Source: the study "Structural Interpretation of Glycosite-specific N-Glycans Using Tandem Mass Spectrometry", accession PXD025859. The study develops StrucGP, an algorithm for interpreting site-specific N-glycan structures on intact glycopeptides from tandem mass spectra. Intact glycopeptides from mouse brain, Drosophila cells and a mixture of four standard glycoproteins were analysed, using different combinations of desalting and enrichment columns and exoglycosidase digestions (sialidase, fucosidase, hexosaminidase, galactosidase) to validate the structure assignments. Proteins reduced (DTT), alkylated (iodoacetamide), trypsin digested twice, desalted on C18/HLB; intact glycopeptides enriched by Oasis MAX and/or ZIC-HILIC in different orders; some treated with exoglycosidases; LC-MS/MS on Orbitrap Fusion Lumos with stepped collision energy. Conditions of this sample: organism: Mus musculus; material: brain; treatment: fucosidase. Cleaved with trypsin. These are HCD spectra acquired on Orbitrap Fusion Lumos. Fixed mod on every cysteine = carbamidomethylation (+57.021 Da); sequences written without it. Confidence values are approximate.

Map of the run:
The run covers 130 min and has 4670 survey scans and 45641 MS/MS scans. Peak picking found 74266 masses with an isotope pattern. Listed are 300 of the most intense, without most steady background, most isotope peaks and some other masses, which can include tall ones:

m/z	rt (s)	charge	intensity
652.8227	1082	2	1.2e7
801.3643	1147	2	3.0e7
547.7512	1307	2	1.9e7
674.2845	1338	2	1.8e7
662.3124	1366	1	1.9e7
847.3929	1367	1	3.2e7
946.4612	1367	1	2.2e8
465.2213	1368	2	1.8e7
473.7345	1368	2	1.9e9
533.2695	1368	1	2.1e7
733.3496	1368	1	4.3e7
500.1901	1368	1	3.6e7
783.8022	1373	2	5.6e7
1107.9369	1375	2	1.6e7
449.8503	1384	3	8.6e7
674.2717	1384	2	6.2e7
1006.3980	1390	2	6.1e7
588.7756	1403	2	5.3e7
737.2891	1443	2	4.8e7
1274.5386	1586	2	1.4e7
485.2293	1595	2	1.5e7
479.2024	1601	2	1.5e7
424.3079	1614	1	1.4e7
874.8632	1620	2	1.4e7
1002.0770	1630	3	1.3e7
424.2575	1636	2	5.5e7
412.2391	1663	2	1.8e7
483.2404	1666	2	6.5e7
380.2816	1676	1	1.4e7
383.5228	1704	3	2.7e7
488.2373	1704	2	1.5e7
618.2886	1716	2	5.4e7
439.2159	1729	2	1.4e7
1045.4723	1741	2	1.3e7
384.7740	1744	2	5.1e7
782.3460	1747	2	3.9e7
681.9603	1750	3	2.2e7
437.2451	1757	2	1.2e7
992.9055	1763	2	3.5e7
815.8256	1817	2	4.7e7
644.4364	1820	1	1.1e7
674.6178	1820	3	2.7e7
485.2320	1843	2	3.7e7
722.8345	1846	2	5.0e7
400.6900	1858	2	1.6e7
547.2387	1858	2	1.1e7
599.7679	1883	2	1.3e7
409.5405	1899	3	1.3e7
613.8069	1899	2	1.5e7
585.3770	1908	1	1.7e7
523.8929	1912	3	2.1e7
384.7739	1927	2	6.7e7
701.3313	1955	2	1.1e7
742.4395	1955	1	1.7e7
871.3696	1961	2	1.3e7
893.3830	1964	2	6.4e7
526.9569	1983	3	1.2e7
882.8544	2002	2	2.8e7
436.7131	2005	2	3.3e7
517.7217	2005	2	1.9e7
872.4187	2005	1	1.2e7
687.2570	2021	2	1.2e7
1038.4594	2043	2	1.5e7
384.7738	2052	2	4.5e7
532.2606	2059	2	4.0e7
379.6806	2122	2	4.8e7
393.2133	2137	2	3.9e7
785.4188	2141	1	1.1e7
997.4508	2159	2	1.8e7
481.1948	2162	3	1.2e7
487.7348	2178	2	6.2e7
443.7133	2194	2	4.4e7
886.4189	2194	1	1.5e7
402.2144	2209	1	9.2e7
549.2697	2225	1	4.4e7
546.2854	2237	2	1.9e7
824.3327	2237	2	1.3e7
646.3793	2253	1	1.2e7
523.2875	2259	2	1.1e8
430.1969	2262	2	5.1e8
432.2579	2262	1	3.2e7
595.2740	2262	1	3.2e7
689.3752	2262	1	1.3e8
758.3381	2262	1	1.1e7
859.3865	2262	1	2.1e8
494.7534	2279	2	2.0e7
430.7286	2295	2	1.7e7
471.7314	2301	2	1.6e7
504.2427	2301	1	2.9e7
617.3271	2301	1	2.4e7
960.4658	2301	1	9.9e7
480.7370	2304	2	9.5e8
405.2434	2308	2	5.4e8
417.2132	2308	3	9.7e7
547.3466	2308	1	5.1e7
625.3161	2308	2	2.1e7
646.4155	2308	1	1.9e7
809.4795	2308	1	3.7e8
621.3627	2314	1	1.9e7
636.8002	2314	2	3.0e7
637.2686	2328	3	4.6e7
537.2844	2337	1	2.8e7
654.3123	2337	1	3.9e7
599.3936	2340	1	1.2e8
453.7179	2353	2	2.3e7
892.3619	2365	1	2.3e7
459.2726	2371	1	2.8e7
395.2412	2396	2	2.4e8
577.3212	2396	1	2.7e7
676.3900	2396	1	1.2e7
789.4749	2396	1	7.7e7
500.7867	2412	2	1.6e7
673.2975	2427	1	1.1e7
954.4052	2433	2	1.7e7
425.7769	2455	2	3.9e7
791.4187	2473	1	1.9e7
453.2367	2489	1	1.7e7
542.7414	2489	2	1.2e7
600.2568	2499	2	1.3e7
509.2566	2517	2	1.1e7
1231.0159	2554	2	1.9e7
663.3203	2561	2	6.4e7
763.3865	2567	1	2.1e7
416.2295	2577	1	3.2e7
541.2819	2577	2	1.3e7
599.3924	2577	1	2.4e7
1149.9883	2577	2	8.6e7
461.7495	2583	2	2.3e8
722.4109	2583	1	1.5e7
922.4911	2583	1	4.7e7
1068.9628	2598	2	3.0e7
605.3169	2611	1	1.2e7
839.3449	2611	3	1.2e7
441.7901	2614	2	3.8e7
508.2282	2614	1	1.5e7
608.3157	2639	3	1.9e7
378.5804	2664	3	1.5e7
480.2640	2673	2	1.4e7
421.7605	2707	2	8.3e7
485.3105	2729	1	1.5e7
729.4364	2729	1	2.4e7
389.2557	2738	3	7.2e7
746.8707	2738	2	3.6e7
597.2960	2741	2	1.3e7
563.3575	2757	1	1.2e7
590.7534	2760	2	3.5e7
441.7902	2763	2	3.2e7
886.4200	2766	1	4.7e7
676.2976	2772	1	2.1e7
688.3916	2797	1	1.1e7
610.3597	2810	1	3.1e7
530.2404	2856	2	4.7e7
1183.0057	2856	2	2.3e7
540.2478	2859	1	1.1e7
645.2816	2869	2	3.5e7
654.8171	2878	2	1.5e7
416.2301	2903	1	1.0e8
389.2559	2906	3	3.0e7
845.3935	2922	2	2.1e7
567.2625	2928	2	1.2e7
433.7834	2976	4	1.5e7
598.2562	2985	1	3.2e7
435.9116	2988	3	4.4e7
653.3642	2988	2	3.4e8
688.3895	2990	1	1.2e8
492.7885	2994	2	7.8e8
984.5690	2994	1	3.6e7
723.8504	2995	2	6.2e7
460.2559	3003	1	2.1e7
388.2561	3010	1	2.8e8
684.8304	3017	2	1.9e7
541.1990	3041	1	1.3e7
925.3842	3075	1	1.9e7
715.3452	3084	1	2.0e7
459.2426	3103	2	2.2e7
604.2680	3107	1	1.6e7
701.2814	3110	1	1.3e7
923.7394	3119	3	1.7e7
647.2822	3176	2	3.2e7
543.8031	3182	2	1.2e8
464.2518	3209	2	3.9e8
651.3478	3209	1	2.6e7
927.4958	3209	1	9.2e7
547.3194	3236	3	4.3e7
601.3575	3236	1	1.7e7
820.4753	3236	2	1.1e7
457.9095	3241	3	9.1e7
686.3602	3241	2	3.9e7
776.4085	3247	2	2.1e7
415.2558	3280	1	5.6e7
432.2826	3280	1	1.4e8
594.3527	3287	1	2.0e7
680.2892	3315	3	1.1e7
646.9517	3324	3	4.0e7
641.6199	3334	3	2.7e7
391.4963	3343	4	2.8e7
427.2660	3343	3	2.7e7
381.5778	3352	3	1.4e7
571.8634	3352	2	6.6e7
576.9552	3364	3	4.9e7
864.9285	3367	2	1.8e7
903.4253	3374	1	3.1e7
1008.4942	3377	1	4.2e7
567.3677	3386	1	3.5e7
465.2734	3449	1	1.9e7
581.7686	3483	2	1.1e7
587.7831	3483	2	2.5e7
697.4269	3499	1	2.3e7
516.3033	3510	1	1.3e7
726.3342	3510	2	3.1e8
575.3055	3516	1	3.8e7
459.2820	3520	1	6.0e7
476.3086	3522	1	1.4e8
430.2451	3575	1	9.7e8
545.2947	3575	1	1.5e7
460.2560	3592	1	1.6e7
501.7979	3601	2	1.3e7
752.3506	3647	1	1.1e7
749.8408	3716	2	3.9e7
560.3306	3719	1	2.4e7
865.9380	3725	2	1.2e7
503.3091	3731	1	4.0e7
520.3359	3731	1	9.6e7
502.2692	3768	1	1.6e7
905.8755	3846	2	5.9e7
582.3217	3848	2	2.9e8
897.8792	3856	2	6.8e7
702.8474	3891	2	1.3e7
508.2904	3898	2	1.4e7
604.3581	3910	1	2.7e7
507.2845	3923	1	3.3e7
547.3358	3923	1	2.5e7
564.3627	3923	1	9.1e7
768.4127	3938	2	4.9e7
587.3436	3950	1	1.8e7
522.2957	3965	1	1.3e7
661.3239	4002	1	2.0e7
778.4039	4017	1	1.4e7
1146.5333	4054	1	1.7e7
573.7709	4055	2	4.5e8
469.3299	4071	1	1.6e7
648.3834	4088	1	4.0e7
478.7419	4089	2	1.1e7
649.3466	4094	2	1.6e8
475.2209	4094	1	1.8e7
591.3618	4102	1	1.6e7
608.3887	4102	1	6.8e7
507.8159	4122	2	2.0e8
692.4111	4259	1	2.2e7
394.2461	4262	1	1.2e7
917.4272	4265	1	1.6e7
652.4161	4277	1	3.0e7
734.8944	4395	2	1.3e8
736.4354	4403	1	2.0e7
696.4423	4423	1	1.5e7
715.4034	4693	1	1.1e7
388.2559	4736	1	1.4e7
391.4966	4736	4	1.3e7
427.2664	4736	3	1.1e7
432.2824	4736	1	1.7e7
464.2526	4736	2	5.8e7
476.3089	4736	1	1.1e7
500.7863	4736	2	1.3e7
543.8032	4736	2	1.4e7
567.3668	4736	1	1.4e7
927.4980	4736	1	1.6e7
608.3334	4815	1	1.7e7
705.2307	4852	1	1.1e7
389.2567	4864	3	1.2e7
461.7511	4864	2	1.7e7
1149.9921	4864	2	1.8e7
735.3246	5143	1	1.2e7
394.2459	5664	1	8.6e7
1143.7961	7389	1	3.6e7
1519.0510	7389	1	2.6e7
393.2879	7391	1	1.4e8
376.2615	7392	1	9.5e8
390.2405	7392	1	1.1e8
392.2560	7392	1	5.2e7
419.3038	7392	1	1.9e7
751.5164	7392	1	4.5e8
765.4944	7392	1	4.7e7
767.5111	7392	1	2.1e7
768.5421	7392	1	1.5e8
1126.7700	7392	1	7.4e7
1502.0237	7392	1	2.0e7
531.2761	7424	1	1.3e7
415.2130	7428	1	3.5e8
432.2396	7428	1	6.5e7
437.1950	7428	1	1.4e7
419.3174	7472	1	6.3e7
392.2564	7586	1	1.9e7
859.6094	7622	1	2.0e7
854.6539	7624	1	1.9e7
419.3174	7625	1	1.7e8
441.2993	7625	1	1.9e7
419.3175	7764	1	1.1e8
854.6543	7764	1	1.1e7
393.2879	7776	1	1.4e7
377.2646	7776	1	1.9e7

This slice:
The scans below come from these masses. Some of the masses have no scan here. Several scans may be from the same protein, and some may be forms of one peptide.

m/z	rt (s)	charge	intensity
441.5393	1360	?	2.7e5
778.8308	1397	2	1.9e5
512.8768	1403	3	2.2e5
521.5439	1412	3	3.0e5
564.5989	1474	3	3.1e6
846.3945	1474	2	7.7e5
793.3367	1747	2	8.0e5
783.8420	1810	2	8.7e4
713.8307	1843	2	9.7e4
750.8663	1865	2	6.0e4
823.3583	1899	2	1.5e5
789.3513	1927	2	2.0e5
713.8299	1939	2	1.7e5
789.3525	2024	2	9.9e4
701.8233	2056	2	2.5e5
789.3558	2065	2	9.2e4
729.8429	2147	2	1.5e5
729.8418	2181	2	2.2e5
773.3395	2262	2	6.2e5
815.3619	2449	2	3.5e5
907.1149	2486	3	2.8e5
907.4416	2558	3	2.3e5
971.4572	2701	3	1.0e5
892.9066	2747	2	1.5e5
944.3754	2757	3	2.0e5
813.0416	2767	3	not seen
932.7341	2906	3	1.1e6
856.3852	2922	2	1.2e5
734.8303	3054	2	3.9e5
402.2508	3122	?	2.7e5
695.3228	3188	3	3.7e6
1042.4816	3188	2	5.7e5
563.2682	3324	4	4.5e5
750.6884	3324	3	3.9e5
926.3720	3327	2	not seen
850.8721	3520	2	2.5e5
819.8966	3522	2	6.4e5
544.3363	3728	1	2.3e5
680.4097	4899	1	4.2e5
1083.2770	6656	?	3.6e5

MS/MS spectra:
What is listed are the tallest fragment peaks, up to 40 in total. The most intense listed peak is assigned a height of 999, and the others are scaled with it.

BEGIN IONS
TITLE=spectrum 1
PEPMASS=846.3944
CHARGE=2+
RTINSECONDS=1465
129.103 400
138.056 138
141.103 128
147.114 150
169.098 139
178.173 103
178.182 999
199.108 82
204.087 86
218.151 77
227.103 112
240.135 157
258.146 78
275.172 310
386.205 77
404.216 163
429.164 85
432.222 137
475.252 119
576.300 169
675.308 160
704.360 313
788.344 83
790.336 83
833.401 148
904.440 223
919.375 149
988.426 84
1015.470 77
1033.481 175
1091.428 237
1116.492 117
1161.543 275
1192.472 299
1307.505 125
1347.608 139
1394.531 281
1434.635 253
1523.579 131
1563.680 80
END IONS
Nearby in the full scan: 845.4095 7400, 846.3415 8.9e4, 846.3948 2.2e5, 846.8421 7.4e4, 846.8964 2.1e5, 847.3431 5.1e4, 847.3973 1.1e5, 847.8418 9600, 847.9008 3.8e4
Peptide matches:
* KESGEGAEAEGATAEGAK (very strong)
From: Myristoylated alanine-rich C-kinase substrate (Marcks, P26645)
Peak labels:
147.11,y1
218.15,y2
275.17,y3
404.22,y4
475.25,y5
576.30,y6
704.36,y8
833.40,y9
904.44,y10
1033.48,y11
1161.54,y13
1347.61,y15
1434.64,y16
1563.68,y17
258.15,b2
788.34,b8
988.43,b10
1116.49,b12
129.10,y1-H2O
386.21,y4-H2O
1015.47,y11-H2O
240.14,b2-H2O
Probably co-isolated: APESDTGDEDQDQER (2+, m/z 846.34): b2 169.10, y3 432.22, y5 675.31, y6 790.34, y7 919.38, y9 1091.43, y10 1192.47, y11 1307.51, y12 1394.53, y13 1523.58

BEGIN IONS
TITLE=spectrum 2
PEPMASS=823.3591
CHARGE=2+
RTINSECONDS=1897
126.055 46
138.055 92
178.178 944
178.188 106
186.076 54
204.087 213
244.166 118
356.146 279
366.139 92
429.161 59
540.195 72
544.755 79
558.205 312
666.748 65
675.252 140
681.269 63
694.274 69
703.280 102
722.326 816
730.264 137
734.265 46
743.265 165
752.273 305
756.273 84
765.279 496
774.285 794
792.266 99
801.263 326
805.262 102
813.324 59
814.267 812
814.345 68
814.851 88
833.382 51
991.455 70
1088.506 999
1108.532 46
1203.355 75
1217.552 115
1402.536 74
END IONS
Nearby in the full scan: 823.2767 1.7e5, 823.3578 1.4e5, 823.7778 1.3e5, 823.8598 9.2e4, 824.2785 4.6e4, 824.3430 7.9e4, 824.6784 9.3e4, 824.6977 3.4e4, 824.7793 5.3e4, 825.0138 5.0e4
Peptide matches:
* DSPEEPSAENQAM[Oxidation]PK (strong)
From: Neurabin-1 (Ppp1r9a, H3BJD6)
Peak labels:
244.17,y2
833.38,y7
991.46,y9
1088.51,y10
544.76,y10²⁺
1217.55,y11
722.33,y13²⁺
429.16,b4
558.21,b5
813.32,b8
1402.54,b13
540.20,b5-H2O
814.35,precursor-H2O²⁺
814.85,precursor-NH3²⁺
356.15,internal-PEE

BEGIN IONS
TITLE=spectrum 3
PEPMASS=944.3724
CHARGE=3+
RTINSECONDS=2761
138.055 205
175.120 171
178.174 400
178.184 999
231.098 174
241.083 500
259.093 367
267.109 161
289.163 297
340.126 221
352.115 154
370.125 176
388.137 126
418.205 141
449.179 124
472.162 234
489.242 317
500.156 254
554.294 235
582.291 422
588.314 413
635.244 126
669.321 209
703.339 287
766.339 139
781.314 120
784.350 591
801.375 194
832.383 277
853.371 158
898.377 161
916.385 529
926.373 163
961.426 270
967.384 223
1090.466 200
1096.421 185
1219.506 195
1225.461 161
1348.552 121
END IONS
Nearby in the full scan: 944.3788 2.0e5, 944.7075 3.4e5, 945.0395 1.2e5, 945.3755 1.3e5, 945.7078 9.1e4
Peptide matches:
* EEAHGEQGEEEEEEEEEEDVAENR (very strong)
From: Nischarin (Nisch, Q80TM9)
Peak labels:
175.12,y1
289.16,y2
418.21,y3
489.24,y4
588.31,y5
703.34,y6
832.38,y7
961.43,y8
1090.47,y9
1219.51,y10
1348.55,y11
259.09,b2
781.31,b7
967.38,b9
1096.42,b10
1225.46,b11
241.08,b2-H2O
449.18,b4-H2O
635.24,b6-H2O
231.10,a2
370.13,internal-EEE-H2O
388.14,internal-EEE

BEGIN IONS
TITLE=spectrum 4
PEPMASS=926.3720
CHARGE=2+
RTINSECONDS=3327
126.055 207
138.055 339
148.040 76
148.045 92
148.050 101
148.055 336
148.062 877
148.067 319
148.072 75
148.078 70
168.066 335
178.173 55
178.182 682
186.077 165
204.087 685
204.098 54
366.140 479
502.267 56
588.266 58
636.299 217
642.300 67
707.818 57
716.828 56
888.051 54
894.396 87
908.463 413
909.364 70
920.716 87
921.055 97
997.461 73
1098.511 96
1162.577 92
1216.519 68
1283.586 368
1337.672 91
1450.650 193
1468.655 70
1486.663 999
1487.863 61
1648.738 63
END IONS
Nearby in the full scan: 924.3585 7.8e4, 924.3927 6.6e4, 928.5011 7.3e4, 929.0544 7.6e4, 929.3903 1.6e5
Peptide matches:
* TLWTSDQQDDDGGEGNN (weak)
From: 14-3-3 protein gamma (Ywhag, P61982), if the peptide is right
Peak labels:
502.27,b4

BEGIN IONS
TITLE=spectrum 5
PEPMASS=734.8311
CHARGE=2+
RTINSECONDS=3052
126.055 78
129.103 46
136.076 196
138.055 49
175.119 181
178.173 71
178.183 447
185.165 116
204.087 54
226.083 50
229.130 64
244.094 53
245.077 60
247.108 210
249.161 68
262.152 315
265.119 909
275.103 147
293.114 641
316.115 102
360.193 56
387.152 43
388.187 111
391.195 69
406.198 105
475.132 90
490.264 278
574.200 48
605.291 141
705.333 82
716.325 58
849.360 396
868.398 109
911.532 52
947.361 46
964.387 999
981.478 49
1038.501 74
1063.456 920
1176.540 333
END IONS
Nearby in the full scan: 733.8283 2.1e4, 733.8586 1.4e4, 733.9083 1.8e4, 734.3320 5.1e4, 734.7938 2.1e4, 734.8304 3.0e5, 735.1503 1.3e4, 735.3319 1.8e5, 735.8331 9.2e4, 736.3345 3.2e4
Peptide matches:
* EYIVDDEDVESR (very strong)
From: Regulating synaptic membrane exocytosis protein 2 (Rims2, Q9EQZ7)
Peak labels:
175.12,y1
262.15,y2
391.20,y3
490.26,y4
605.29,y5
849.36,y7
964.39,y8
1063.46,y9
1176.54,y10
293.11,b2
406.20,b3
716.33,y6-H2O
947.36,y8-NH3
275.10,b2-H2O
388.19,b3-H2O
265.12,a2
245.08,internal-DE
475.13,internal-DDED
136.08,imm. Y

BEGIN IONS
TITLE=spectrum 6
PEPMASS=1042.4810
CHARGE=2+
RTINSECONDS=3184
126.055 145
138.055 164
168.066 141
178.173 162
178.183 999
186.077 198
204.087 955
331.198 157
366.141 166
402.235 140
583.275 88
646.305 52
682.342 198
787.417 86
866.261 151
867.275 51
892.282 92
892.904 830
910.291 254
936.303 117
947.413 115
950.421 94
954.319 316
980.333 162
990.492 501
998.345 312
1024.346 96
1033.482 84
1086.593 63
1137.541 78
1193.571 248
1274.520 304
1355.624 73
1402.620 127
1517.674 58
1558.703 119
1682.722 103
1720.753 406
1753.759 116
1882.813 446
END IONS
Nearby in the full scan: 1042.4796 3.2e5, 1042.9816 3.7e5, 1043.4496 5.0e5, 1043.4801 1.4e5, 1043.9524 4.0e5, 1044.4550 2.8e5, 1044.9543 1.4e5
Peptide matches:
* IADPDAVKPDDWDEDAPSK (very strong)
From: Calnexin (Canx, P35564)
Peak labels:
331.20,y3
402.24,y4
646.31,y6
947.41,y8
1274.52,y11
1402.62,y12
892.90,y16²⁺
950.42,y17²⁺
583.28,b6
682.34,b7
1137.54,b11
1682.72,b15
1753.76,b16
1882.81,y17-NH3
1033.48,precursor-H2O²⁺

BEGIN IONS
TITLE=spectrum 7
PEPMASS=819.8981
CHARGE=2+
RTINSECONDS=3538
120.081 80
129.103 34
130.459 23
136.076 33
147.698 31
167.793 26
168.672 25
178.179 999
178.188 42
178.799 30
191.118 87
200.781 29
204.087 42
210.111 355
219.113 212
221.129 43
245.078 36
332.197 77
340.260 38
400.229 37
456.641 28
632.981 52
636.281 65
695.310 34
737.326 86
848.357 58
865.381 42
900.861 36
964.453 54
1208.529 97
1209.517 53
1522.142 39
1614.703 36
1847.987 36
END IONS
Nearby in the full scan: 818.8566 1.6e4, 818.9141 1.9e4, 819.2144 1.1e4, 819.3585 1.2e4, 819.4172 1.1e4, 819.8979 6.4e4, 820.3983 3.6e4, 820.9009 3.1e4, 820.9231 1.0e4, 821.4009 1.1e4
Peptide matches:
* AFLVDEVQTGGGCTGK (strong)
From: 4-aminobutyrate aminotransferase, mitochondrial (Abat, P61922)
Peak labels:
636.28,y7
737.33,y8
865.38,y9
964.45,y10
1208.53,y12
219.11,b2
332.20,b3
129.10,y1-H2O
848.36,y9-NH3
191.12,a2
120.08,imm. F

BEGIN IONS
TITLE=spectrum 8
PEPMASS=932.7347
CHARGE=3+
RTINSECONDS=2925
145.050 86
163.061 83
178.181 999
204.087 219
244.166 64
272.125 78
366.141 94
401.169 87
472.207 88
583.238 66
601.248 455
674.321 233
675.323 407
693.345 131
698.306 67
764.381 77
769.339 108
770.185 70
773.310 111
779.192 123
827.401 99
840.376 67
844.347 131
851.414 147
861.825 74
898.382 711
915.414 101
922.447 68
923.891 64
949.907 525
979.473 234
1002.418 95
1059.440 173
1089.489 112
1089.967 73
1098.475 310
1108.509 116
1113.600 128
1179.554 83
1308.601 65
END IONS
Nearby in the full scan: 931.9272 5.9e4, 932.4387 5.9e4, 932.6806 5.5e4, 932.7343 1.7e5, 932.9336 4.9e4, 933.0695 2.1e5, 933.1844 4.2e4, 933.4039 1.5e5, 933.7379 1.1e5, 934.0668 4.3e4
Peptide matches: none found

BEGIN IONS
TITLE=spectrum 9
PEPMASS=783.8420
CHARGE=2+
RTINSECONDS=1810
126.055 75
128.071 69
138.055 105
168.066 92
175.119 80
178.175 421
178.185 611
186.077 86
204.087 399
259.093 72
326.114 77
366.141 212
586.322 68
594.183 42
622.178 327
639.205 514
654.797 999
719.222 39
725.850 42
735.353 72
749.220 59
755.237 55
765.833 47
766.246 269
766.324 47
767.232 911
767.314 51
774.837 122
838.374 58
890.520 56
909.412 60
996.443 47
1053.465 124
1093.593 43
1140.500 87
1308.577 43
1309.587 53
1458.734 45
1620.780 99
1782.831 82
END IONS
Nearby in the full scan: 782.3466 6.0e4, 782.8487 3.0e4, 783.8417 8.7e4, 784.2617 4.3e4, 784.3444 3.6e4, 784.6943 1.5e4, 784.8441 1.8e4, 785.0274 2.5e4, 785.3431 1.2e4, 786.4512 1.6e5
Peptide matches:
* EEPASGSAAT[Phospho]PAAAEK (strong)
From: Myristoylated alanine-rich C-kinase substrate (Marcks, P26645)
Peak labels:
586.32,y6
838.37,y8
909.41,y9
996.44,y10
1053.47,y11
1140.50,y12
1308.58,y14
654.80,y14²⁺
259.09,b2
774.84,precursor-H2O²⁺
1309.59,y14 13C

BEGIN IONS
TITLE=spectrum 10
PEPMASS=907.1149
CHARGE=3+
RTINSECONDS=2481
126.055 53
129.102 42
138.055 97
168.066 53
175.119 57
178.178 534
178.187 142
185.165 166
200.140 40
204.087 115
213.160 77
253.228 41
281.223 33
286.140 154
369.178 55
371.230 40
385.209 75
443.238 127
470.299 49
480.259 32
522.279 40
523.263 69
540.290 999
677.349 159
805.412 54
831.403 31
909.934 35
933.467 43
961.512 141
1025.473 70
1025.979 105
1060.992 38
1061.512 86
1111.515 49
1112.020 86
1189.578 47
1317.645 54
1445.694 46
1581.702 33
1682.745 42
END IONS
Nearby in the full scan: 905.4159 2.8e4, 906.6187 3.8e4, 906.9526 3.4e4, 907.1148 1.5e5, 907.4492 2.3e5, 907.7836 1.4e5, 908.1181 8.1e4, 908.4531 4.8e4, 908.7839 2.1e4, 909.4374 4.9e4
Peptide matches:
* VLDGLTAGSSSASQQQQQQQHPPGNR (very strong)
From: Syntaxin-binding protein 5 (Stxbp5, Q8K400)
Peak labels:
175.12,y1
443.24,y4
540.29,y5
677.35,y6
805.41,y7
933.47,y8
1189.58,y10
1317.65,y11
1445.69,y12
909.93,y16²⁺
1025.47,y19²⁺
1060.99,y20²⁺
1111.52,y21²⁺
213.16,b2
385.21,b4
523.26,y5-NH3
185.17,a2
286.14,internal-LDG
1025.98,y19²⁺ 13C
1112.02,y21²⁺ 13C

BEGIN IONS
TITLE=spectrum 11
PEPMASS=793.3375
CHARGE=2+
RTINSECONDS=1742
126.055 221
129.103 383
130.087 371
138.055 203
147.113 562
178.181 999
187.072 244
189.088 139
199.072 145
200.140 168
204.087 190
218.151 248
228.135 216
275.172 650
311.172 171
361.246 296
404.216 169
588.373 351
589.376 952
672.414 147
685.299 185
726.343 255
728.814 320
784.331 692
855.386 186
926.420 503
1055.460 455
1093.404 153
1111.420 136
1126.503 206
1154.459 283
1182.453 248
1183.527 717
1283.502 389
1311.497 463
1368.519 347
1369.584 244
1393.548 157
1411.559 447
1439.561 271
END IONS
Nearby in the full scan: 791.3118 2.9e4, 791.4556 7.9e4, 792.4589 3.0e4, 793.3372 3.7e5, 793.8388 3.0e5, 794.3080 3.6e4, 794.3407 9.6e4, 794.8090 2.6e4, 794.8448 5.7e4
Peptide matches: no reliable match

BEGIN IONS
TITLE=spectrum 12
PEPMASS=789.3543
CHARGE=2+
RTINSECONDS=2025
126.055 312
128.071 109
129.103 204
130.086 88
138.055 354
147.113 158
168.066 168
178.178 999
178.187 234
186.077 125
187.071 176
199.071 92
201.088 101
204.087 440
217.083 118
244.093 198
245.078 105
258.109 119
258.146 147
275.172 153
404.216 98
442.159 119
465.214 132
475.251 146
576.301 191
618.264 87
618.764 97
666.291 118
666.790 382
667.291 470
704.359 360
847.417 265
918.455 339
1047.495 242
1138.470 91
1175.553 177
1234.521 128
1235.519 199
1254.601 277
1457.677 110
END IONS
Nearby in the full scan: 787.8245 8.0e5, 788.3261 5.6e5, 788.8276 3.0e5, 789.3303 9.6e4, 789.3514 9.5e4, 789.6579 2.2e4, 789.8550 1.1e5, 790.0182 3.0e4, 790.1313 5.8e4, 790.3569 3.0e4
Relative to scan 1, this peptide measures about 114.08 Da lighter. Recurring here: scan 1's y1, y3, y4, y5, y6 and y8.
Peptide matches:
* ESGEGAEAE[Methyl]GATAEGAK (strong)
From: Myristoylated alanine-rich C-kinase substrate (Marcks, P26645)
Peak labels:
147.11,y1
275.17,y3
404.22,y4
475.25,y5
576.30,y6
704.36,y8
847.42,y9
918.46,y10
1047.50,y11
1175.55,y13
217.08,b2
129.10,y1-H2O
130.09,y1-NH3
258.15,y3-NH3
199.07,b2-H2O
442.16,b5-H2O
244.09,internal-GEG
258.11,internal-EGA

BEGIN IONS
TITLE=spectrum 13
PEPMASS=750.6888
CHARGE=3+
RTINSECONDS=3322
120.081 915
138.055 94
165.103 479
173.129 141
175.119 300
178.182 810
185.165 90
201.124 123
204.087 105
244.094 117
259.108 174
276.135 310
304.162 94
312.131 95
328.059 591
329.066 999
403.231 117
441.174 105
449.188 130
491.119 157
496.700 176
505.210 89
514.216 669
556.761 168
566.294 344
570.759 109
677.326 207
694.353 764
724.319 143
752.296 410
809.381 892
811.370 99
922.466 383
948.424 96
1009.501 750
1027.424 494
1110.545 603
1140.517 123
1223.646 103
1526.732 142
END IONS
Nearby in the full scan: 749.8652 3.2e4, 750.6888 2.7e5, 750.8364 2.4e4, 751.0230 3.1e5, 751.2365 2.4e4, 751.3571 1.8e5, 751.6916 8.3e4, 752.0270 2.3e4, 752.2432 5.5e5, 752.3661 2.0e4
Peptide matches:
* FQSSHHSTDITSLDQYVER (very strong)
From: Endoplasmin (Hsp90b1, P08113)
Peak labels:
175.12,y1
304.16,y2
403.23,y3
566.29,y4
694.35,y5
809.38,y6
922.47,y7
1009.50,y8
1110.55,y9
1526.73,y13
276.14,b2
724.32,b6
1027.42,b9
514.22,b9²⁺
1140.52,b10
570.76,b10²⁺
677.33,y5-NH3
259.11,b2-NH3
505.21,b9-H2O²⁺
173.13,internal-SL-CO
201.12,internal-SL
244.09,internal-DQ
312.13,internal-SSH
441.17,internal-HSTD
449.19,internal-SSHH
120.08,imm. F

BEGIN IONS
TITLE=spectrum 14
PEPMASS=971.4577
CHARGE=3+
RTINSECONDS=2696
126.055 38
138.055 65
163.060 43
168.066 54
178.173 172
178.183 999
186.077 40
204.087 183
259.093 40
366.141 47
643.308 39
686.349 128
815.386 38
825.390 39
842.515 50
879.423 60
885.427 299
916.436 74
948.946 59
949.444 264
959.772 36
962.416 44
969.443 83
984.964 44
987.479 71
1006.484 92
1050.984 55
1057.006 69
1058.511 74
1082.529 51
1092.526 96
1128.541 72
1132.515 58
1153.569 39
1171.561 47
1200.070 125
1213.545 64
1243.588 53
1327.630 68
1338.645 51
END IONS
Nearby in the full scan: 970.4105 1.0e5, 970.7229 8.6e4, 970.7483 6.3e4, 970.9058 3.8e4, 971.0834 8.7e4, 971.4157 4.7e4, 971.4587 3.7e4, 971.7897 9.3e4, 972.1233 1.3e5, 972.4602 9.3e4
Peptide matches:
* EEPASGSAATPAAAEKDEAAAATEPGAGAADK (strong)
From: Myristoylated alanine-rich C-kinase substrate (Marcks, P26645)
Peak labels:
686.35,y8
815.39,y9
916.44,y10
987.48,y11
1058.51,y12
1006.48,y22²⁺
1057.01,y23²⁺
1092.53,y24²⁺
1171.56,y26²⁺
1200.07,y27²⁺
1243.59,y28²⁺
1327.63,y30²⁺
885.43,y30³⁺
259.09,b2
948.95,y21-H2O²⁺
949.44,y21-NH3²⁺

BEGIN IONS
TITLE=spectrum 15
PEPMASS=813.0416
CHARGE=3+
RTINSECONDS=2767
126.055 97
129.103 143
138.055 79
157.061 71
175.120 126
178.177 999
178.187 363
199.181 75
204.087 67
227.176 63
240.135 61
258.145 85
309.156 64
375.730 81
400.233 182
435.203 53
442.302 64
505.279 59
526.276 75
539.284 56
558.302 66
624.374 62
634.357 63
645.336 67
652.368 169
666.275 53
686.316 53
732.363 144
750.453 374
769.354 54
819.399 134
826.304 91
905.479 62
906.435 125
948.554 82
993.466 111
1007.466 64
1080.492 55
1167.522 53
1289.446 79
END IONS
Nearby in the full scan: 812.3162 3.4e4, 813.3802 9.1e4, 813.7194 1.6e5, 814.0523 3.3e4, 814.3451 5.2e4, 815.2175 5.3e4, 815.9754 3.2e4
Peptide matches:
* SNSQCDSHDEEISPTPPNPVVK (weak)
From: cAMP-dependent protein kinase type I-beta regulatory subunit (Prkar1b, P12849), if the peptide is right
Peak labels:
442.30,y4
750.45,y7
375.73,y7²⁺
948.55,y9
1289.45,b11
129.10,y1-H2O

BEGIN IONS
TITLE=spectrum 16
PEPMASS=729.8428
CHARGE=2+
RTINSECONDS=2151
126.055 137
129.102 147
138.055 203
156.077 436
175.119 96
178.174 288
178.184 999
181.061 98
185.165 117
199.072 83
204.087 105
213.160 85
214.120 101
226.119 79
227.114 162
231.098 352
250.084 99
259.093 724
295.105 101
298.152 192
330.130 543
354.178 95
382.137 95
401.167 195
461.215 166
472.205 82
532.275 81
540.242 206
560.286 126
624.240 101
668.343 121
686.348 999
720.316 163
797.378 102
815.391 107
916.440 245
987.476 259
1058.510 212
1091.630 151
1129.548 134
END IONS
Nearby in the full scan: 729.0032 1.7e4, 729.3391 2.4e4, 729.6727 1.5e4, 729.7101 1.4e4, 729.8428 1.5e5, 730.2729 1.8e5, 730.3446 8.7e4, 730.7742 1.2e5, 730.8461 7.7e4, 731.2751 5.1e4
Peptide matches: no peptide assigned

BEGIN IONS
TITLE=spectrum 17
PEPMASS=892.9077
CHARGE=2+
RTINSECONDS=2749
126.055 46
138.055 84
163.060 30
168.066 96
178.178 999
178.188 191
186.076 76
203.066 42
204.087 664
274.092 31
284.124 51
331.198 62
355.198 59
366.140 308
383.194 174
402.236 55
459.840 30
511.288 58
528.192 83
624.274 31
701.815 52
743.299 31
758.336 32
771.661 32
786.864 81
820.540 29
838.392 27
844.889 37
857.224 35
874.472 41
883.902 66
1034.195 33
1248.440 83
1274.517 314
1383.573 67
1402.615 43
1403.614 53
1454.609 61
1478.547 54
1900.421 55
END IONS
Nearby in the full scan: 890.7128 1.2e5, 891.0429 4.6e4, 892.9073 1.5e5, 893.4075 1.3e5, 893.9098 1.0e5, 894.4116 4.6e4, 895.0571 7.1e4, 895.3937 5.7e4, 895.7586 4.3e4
Compared with scan 6, the neutral mass is about 299.15 Da lighter. Shared peaks include scan 6's y3, y4, y11 and y12. Moved by the same mass: scan 6's b6 to 284.12 (b3 here), b7 to 383.19 (b4 here), b11 to 838.39 (b8 here), b15 to 1383.57 (b12 here), b16 to 1454.61 (b13 here).
Peptide matches:
* PDAVKPDDWDEDAPSK (strong)
From: Calnexin (Canx, P35564)
Peak labels:
331.20,y3
402.24,y4
1274.52,y11
1402.62,y12
701.82,y12²⁺
786.86,y14²⁺
284.12,b3
383.19,b4
511.29,b5
838.39,b8
1383.57,b12
1454.61,b13
355.20,a4
883.90,precursor-H2O²⁺
1403.61,y12 13C

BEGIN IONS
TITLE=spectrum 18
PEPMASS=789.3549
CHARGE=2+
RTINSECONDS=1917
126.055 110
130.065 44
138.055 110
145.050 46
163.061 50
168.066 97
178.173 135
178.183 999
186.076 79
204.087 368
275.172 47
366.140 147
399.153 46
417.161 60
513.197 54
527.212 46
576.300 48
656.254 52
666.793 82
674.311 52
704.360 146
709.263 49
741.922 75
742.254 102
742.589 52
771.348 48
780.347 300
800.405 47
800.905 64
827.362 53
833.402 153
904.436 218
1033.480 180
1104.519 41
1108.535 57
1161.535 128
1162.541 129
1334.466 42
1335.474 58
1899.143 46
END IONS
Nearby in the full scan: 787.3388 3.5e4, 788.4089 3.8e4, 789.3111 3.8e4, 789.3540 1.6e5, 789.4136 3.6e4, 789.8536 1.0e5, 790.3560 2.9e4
Same precursor as scan 12, but 2 min earlier. A modification may sit on another residue here, which would move the fragments between the two sites. Shared peaks include that scan's y3, y6 and y8.
Peptide matches:
* E[Methyl]SGEGAEAEGATAEGAK (moderate)
* ESGE[Methyl]GAEAEGATAEGAK (very weak)
Too few site-determining ions to place the modification firmly.
From: Myristoylated alanine-rich C-kinase substrate (Marcks, P26645)
Peak labels for the leading candidate:
275.17,y3
576.30,y6
704.36,y8
833.40,y9
904.44,y10
1033.48,y11
1104.52,y12
1161.54,y13
674.31,y15²⁺
417.16,b4
399.15,b4-H2O
527.21,b6-H2O
656.25,b7-H2O
780.35,precursor-H2O²⁺
1162.54,y13 13C

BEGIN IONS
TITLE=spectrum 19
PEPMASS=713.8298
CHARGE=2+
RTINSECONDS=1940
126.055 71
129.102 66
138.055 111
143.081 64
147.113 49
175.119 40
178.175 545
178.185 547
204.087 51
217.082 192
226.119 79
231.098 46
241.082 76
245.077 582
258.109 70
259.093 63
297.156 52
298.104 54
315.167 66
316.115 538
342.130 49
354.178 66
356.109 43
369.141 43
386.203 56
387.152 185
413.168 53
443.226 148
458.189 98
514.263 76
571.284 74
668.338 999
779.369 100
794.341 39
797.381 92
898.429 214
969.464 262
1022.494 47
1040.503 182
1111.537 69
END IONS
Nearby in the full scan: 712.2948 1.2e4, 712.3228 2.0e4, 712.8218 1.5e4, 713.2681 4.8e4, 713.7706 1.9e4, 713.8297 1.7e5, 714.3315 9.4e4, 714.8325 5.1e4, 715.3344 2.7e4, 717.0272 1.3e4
Peptide matches:
* DEAAAATEPGAGAAD[Dehydrated]K (strong)
From: Myristoylated alanine-rich C-kinase substrate (Marcks, P26645)
Peak labels:
147.11,y1
315.17,y3
386.20,y4
443.23,y5
514.26,y6
571.28,y7
668.34,y8
797.38,y9
898.43,y10
969.46,y11
1040.50,y12
1111.54,y13
245.08,b2
316.12,b3
387.15,b4
458.19,b5
129.10,y1-H2O
226.12,y2-H2O
297.16,y3-H2O
779.37,y9-H2O
1022.49,y12-H2O
298.10,b3-H2O
369.14,b4-H2O
217.08,a2
143.08,internal-AA
231.10,internal-TE
354.18,internal-PGAGA

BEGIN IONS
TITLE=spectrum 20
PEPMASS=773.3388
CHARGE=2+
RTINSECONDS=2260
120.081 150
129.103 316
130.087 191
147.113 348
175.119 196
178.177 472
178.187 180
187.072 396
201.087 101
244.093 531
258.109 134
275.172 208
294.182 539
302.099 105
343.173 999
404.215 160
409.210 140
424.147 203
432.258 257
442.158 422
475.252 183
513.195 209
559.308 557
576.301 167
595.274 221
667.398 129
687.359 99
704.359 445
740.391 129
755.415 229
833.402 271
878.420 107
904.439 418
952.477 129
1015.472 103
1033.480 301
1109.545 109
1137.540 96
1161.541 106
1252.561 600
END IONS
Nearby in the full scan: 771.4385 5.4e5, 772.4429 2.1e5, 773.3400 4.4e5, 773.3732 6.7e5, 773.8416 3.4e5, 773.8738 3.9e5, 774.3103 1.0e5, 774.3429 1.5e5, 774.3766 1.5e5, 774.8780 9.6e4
Peptide matches:
* ES[Dehydrated]GEGAEAEGATAEGAK (very weak)
* E[Dehydrated]SGEGAEAEGATAEGAK (very weak)
* ESGE[Dehydrated]GAEAEGATAEGAK (very weak)
Too few site-determining ions to place the modification firmly.
From: Myristoylated alanine-rich C-kinase substrate (Marcks, P26645)
Peak labels for the leading candidate:
147.11,y1
275.17,y3
404.22,y4
475.25,y5
576.30,y6
704.36,y8
833.40,y9
904.44,y10
1033.48,y11
1161.54,y13
442.16,b5
513.20,b6
129.10,y1-H2O
130.09,y1-NH3
1015.47,y11-H2O
424.15,b5-H2O
244.09,internal-GEG
258.11,internal-EGA

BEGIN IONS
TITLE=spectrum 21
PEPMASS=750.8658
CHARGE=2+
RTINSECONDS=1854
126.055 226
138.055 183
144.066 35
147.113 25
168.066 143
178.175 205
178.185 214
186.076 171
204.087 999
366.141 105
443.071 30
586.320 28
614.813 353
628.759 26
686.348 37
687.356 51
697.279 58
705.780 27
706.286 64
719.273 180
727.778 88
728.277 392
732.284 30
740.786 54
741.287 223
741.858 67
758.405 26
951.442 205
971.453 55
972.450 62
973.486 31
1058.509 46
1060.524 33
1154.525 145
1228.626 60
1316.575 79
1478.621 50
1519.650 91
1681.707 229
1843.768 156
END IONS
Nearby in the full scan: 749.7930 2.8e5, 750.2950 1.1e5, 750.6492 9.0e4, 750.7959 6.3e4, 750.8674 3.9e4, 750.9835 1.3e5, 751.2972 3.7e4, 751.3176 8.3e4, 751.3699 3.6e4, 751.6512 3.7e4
Peptide matches:
* E[Methyl]EPASGSAATPAAAEK (weak)
* EE[Methyl]PASGSAATPAAAEK (weak)
Too few site-determining ions to place the modification firmly.
From: Myristoylated alanine-rich C-kinase substrate (Marcks, P26645)
Peak labels for the leading candidate:
147.11,y1
586.32,y6
687.36,y7
758.41,y8
973.49,y11
1060.52,y12
1228.63,y14
614.81,y14²⁺
1154.53,b13
741.86,precursor-H2O²⁺

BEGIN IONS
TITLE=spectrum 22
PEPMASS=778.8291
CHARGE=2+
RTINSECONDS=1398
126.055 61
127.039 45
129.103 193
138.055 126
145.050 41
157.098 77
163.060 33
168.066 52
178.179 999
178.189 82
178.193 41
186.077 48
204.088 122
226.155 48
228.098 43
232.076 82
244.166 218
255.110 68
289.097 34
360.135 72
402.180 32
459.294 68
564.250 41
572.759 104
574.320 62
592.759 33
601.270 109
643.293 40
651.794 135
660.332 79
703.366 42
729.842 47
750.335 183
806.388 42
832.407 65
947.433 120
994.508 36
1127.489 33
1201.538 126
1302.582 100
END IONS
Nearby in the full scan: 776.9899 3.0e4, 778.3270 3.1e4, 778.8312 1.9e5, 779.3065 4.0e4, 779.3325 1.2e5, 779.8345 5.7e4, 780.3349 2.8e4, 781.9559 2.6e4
Peptide matches:
* GVTGS[Phospho]QDEEDSKPK (very strong)
From: Calnexin (Canx, P35564)
Peak labels:
244.17,y2
459.29,y4
574.32,y5
703.37,y6
832.41,y7
947.43,y8
157.10,b2
226.16,y2-H2O
572.76,y10-H3PO4²⁺
1201.54,y11-H3PO4
601.27,y11-H3PO4²⁺
1302.58,y12-H3PO4
651.79,y12-H3PO4²⁺
129.10,a2
729.84,precursor-H3PO4²⁺

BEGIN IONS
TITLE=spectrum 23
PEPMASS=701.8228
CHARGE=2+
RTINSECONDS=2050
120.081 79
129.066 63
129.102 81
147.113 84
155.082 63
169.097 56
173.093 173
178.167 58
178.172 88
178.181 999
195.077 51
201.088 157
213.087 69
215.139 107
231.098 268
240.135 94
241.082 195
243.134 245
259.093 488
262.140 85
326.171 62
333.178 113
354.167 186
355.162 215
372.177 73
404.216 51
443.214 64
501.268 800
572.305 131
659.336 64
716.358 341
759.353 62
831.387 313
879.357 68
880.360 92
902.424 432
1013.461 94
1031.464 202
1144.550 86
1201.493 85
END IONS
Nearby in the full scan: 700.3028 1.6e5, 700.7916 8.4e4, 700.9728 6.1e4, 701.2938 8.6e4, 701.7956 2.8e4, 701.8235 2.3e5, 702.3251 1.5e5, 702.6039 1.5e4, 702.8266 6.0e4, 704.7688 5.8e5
Peptide matches:
* EELQ[Deamidated]AN[Deamidated]GSAPAADK (very strong)
From: Myristoylated alanine-rich C-kinase substrate (Marcks, P26645)
Peak labels:
147.11,y1
262.14,y2
333.18,y3
404.22,y4
501.27,y5
572.31,y6
659.34,y7
716.36,y8
831.39,y9
902.42,y10
1031.46,y11
1144.55,y12
259.09,b2
372.18,b3
129.10,y1-H2O
1013.46,y11-H2O
241.08,b2-H2O
354.17,b3-H2O
231.10,a2
169.10,internal-AP
173.09,internal-Q[Deamidated]A-CO
201.09,internal-Q[Deamidated]A
215.14,internal-EL-CO
240.14,internal-APA
243.13,internal-EL
355.16,internal-PAAD
443.21,internal-ELQ[Deamidated]A

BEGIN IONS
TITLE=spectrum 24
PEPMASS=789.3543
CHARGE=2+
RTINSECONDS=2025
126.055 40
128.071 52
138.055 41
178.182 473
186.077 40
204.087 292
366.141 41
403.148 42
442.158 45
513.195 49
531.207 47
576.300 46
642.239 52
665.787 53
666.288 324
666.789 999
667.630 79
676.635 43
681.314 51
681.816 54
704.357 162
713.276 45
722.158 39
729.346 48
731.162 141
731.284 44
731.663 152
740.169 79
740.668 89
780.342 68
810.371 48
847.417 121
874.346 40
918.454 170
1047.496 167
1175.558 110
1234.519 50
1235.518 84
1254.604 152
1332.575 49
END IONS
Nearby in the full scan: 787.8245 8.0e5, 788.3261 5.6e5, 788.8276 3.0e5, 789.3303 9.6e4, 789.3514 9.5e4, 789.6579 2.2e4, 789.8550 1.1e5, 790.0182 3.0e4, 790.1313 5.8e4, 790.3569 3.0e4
Peptide matches:
* ESGEGAEAE[Methyl]GATAEGAK (weak)
From: Myristoylated alanine-rich C-kinase substrate (Marcks, P26645), if the peptide is right
Peak labels:
576.30,y6
704.36,y8
847.42,y9
918.45,y10
1047.50,y11
1175.56,y13
681.31,y15²⁺
403.15,b4
531.21,b6
731.28,b8
874.35,b9
442.16,b5-H2O
513.20,b6-H2O
642.24,b7-H2O
713.28,b8-H2O
780.34,precursor-H2O²⁺
681.82,y15²⁺ 13C

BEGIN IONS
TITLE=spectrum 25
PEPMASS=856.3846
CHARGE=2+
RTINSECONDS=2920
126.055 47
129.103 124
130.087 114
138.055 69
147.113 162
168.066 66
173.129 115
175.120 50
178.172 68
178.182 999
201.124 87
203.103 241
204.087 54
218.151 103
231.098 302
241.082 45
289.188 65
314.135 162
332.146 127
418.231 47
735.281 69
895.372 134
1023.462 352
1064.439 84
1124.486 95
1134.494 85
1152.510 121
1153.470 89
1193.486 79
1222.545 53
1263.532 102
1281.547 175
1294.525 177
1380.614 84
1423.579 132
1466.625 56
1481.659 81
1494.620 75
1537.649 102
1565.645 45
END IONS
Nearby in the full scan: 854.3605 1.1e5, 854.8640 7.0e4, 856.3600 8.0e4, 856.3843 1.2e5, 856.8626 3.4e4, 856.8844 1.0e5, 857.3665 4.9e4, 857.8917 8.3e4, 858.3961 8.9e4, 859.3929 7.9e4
Peptide matches:
* TETVEEPLEEDEAAK with a sodium ion in place of a proton (+21.982 Da); the site is not settled (strong)
From: Endoplasmin (Hsp90b1, P08113)
Peak labels:
147.11,y1
218.15,y2
289.19,y3
418.23,y4
1023.46,y9
1152.51,y10
1281.55,y11
1380.61,y12
1481.66,y13
231.10,b2
332.15,b3
1294.53,b11
1423.58,b12
1494.62,b13
1565.65,b14
129.10,y1-H2O
130.09,y1-NH3
201.12,y2-NH3
1134.49,y10-H2O
1263.53,y11-H2O
314.14,b3-H2O
203.10,a2
1466.63,a13
1537.65,a14
735.28,internal-PLE[Cation:Na]EDE

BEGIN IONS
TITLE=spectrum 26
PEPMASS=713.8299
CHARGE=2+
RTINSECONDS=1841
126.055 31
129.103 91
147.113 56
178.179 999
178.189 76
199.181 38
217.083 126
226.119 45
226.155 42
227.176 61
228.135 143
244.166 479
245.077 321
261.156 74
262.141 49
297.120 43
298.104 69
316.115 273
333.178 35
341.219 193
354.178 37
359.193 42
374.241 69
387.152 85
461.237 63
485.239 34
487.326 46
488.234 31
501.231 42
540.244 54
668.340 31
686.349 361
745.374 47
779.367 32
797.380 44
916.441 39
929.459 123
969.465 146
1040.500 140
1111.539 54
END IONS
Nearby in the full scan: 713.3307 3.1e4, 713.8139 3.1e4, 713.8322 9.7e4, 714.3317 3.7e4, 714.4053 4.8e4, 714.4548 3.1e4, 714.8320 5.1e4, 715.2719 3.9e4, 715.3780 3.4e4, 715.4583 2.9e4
The same precursor as scan 19, but 2 min earlier. A modification may sit on another residue here, which would move the fragments between the two sites. Recurring here: that scan's b2, b3, b4, y1, y9, y11, y12 and y13.
Peptide matches:
* DEAAAATE[Dehydrated]PGAGAADK (strong)
From: Myristoylated alanine-rich C-kinase substrate (Marcks, P26645)
Peak labels:
147.11,y1
262.14,y2
333.18,y3
461.24,y5
686.35,y8
797.38,y9
969.47,y11
485.24,y11²⁺
1040.50,y12
1111.54,y13
245.08,b2
316.12,b3
387.15,b4
129.10,y1-H2O
668.34,y8-H2O
779.37,y9-H2O
298.10,b3-H2O
217.08,a2
226.12,internal-PGA
354.18,internal-PGAGA

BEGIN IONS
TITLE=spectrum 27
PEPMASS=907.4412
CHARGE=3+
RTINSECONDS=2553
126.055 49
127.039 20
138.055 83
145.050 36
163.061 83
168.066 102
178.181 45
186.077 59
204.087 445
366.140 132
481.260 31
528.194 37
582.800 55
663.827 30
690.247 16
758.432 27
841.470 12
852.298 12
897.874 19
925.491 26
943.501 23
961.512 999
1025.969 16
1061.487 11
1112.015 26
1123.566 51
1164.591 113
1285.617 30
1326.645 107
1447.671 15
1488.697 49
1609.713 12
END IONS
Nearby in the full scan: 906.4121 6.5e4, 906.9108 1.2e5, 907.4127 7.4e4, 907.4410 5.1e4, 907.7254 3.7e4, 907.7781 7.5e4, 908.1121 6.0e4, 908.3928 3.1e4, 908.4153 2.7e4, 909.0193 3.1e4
Peptide matches:
* VLDGLTAGSSSASQQQQQQQHPPGN[Deamidated]R (very weak)
* VLDGLTAGSSSASQQQQQQ[Deamidated]QHPPGNR (very weak)
* VLDGLTAGSSSASQQQQQQQ[Deamidated]HPPGNR (very weak)
* VLDGLTAGSSSASQQQQQ[Deamidated]QQHPPGNR (very weak)
Too few site-determining ions to place the modification firmly.
From: Syntaxin-binding protein 5 (Stxbp5, Q8K400), if the peptide is right
Peak labels for the leading candidate:
1025.97,y19²⁺
1061.49,y20²⁺
1112.02,y21²⁺

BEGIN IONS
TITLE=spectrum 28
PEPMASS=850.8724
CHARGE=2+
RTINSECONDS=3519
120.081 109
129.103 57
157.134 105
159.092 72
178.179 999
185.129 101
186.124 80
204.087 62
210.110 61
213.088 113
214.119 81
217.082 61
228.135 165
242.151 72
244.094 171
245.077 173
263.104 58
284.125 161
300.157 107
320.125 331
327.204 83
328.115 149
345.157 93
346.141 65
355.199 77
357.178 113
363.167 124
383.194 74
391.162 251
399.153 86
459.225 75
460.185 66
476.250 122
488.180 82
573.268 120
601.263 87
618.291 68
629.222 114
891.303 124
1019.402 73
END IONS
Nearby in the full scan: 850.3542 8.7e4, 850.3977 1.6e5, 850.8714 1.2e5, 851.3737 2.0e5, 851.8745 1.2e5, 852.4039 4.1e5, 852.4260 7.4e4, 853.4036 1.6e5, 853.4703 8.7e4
Peptide matches:
* IADPDAVKPDDWDED (strong)
From: Calnexin (Canx, P35564)
Peak labels:
891.30,y7
1019.40,y8
185.13,b2
300.16,b3
245.08,y2-H2O
157.13,a2
159.09,imm. W

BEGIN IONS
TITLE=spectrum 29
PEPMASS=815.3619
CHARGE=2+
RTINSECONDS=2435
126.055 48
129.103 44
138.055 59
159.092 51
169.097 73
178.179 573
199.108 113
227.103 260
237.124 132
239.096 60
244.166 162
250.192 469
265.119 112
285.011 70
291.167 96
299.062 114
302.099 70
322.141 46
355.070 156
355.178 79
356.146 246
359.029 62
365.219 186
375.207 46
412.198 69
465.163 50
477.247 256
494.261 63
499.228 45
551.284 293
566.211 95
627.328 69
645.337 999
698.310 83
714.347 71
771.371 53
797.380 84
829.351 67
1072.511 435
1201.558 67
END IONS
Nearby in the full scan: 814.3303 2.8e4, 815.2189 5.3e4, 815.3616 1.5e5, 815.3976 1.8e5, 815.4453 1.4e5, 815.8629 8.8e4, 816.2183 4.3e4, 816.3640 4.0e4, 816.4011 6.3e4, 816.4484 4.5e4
Relative to scan 2, this peptide measures about 15.99 Da lighter. Recurring here: that scan's y2. Shifted by that mass: that scan's y10 to 1072.51, y11 to 1201.56.
Peptide matches:
* DSPEEPSAENQAMPK (strong)
From: Neurabin-1 (Ppp1r9a, H3BJD6)
Peak labels:
244.17,y2
375.21,y3
1072.51,y10
1201.56,y11
129.10,y1-H2O

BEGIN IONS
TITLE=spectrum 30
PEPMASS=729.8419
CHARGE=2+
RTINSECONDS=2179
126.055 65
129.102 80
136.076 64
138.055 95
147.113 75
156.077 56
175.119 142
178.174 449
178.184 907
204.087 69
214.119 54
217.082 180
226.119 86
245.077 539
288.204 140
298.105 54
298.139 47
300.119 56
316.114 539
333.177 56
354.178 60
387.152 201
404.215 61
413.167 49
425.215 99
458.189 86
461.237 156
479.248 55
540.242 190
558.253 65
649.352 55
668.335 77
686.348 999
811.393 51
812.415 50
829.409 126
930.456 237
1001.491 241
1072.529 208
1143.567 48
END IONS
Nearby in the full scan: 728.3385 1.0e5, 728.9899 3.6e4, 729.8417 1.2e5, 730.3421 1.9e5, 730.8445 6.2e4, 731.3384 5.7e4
Relative to scan 26, this peptide measures about 32.02 Da heavier. The peaks in common include that scan's b2, b3, b4, y1, y3, y5 and y8. Moved by the same mass: that scan's y9 to 829.41, y11 to 1001.49, y12 to 1072.53, y13 to 1143.57.
Peptide matches:
* DEAAAATE[Methyl]PGAGAADK (strong)
From: Myristoylated alanine-rich C-kinase substrate (Marcks, P26645)
Peak labels:
147.11,y1
333.18,y3
404.22,y4
461.24,y5
686.35,y8
829.41,y9
930.46,y10
1001.49,y11
1072.53,y12
1143.57,y13
245.08,b2
316.11,b3
387.15,b4
458.19,b5
129.10,y1-H2O
668.34,y8-H2O
811.39,y9-H2O
298.11,b3-H2O
217.08,a2
214.12,internal-AAA
226.12,internal-PGA
298.14,internal-E[Methyl]PG
354.18,internal-PGAGA
425.22,internal-PGAGAA

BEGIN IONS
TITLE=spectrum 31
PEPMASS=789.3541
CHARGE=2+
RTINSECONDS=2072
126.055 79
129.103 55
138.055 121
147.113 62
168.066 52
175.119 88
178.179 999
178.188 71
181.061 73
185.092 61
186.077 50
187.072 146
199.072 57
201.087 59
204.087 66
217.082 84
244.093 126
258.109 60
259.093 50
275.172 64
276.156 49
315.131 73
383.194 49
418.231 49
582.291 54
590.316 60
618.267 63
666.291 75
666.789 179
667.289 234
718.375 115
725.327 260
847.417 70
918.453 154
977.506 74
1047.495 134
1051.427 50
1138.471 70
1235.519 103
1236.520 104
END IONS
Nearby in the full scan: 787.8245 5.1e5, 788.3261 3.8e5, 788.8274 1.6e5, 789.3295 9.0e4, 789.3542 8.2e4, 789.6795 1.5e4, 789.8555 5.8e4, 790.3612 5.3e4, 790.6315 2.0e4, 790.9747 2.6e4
The same precursor as scan 12. A modification may sit on another residue here, which would move the fragments between the two sites. The peaks in common include that scan's b2, y1, y3, y9, y10 and y11.
Peptide matches:
* ESGEGAEAEGATAE[Methyl]GAK (strong)
From: Myristoylated alanine-rich C-kinase substrate (Marcks, P26645)
Peak labels:
147.11,y1
275.17,y3
418.23,y4
590.32,y6
718.38,y8
847.42,y9
918.45,y10
1047.50,y11
217.08,b2
129.10,y1-H2O
199.07,b2-H2O

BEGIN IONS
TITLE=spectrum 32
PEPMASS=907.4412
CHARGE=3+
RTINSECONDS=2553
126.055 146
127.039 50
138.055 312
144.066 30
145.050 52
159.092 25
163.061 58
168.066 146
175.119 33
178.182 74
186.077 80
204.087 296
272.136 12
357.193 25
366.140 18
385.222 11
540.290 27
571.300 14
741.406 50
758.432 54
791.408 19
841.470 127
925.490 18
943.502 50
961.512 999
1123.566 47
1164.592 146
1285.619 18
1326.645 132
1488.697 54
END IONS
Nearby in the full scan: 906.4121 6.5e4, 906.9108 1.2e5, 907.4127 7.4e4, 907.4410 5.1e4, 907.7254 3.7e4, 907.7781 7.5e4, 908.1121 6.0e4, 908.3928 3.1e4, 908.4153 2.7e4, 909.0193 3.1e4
Peptide matches:
* YRYQDEDGPHDHSLPRLTHEVR (very weak)
* VLDGLTAGSSSASQQQQQQ[Deamidated]QHPPGNR (very weak)
* VLDGLTAGSSSASQQQQQQQ[Deamidated]HPPGNR (very weak)
* VLDGLTAGSSSASQQQQQ[Deamidated]QQHPPGNR (very weak)
Peak labels for the leading candidate:
175.12,y1
540.29,y4
385.22,y3-H2O

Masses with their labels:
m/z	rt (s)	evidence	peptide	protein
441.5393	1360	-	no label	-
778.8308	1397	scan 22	GVTGS[Phospho]QDEEDSKPK	Canx
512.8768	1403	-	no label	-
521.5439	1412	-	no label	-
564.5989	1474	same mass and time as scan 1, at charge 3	KESGEGAEAEGATAEGAK	Marcks
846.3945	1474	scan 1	KESGEGAEAEGATAEGAK	Marcks
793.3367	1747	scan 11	no label	-
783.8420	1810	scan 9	EEPASGSAAT[Phospho]PAAAEK	Marcks
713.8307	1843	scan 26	DEAAAATE[Dehydrated]PGAGAADK	Marcks
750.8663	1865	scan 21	E[Methyl]EPASGSAATPAAAEK (site uncertain)	Marcks
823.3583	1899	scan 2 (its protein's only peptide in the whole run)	DSPEEPSAENQAM[Oxidation]PK	Ppp1r9a (rests on one peptide)
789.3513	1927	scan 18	E[Methyl]SGEGAEAEGATAEGAK (site uncertain)	Marcks
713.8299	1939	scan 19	DEAAAATEPGAGAAD[Dehydrated]K	Marcks
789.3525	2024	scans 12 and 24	ESGEGAEAE[Methyl]GATAEGAK	Marcks
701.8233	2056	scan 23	EELQ[Deamidated]AN[Deamidated]GSAPAADK	Marcks
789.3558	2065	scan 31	ESGEGAEAEGATAE[Methyl]GAK	Marcks
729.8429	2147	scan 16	no label	-
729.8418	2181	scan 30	DEAAAATE[Methyl]PGAGAADK	Marcks
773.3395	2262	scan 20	ES[Dehydrated]GEGAEAEGATAEGAK (site uncertain)	Marcks
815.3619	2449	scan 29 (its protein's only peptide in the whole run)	DSPEEPSAENQAMPK	Ppp1r9a (rests on one peptide)
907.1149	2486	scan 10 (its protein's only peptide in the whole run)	VLDGLTAGSSSASQQQQQQQHPPGNR	Stxbp5 (rests on one peptide)
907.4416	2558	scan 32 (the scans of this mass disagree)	YRYQDEDGPHDHSLPRLTHEVR (only a guess)	-
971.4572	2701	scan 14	EEPASGSAATPAAAEKDEAAAATEPGAGAADK	Marcks
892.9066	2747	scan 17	PDAVKPDDWDEDAPSK	Canx
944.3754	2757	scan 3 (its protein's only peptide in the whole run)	EEAHGEQGEEEEEEEEEEDVAENR	Nisch (rests on one peptide)
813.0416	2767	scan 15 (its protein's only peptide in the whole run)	SNSQCDSHDEEISPTPPNPVVK (uncertain)	Prkar1b, if the peptide is right (rests on one peptide)
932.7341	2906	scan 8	no label	-
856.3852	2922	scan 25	TETVEEPLEEDEAAK and a sodium ion in place of a proton (+21.982 Da), position not fixed by the fragments	Hsp90b1
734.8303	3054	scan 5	EYIVDDEDVESR	Rims2
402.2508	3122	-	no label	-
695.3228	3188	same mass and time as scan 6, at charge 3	IADPDAVKPDDWDEDAPSK	Canx
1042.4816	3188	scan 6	IADPDAVKPDDWDEDAPSK	Canx
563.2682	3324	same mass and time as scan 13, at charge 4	FQSSHHSTDITSLDQYVER	Hsp90b1
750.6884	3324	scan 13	FQSSHHSTDITSLDQYVER	Hsp90b1
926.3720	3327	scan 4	TLWTSDQQDDDGGEGNN (uncertain)	Ywhag, if the peptide is right
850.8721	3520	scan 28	IADPDAVKPDDWDED	Canx
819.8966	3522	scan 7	AFLVDEVQTGGGCTGK	Abat
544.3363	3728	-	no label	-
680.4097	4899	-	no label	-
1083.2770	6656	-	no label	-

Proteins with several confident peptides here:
- Scans 1, 9, 12, 14, 18, 19, 20, 21, 23, 26, 30 and 31: 6 peptides of Myristoylated alanine-rich C-kinase substrate (Marcks, P26645). These scans cover residues 56-101 and 169-186 of its 309 residues. Scan 24 may belong here too.
- Scans 6, 17, 22 and 28: 4 peptides of Calnexin (Canx, P35564). These scans cover residues 294-312 and 559-572 of its 591 residues.
- Scans 13 and 25: 2 peptides of Endoplasmin (Hsp90b1, P08113). These scans cover residues 286-300 and 512-530 of its 802 residues.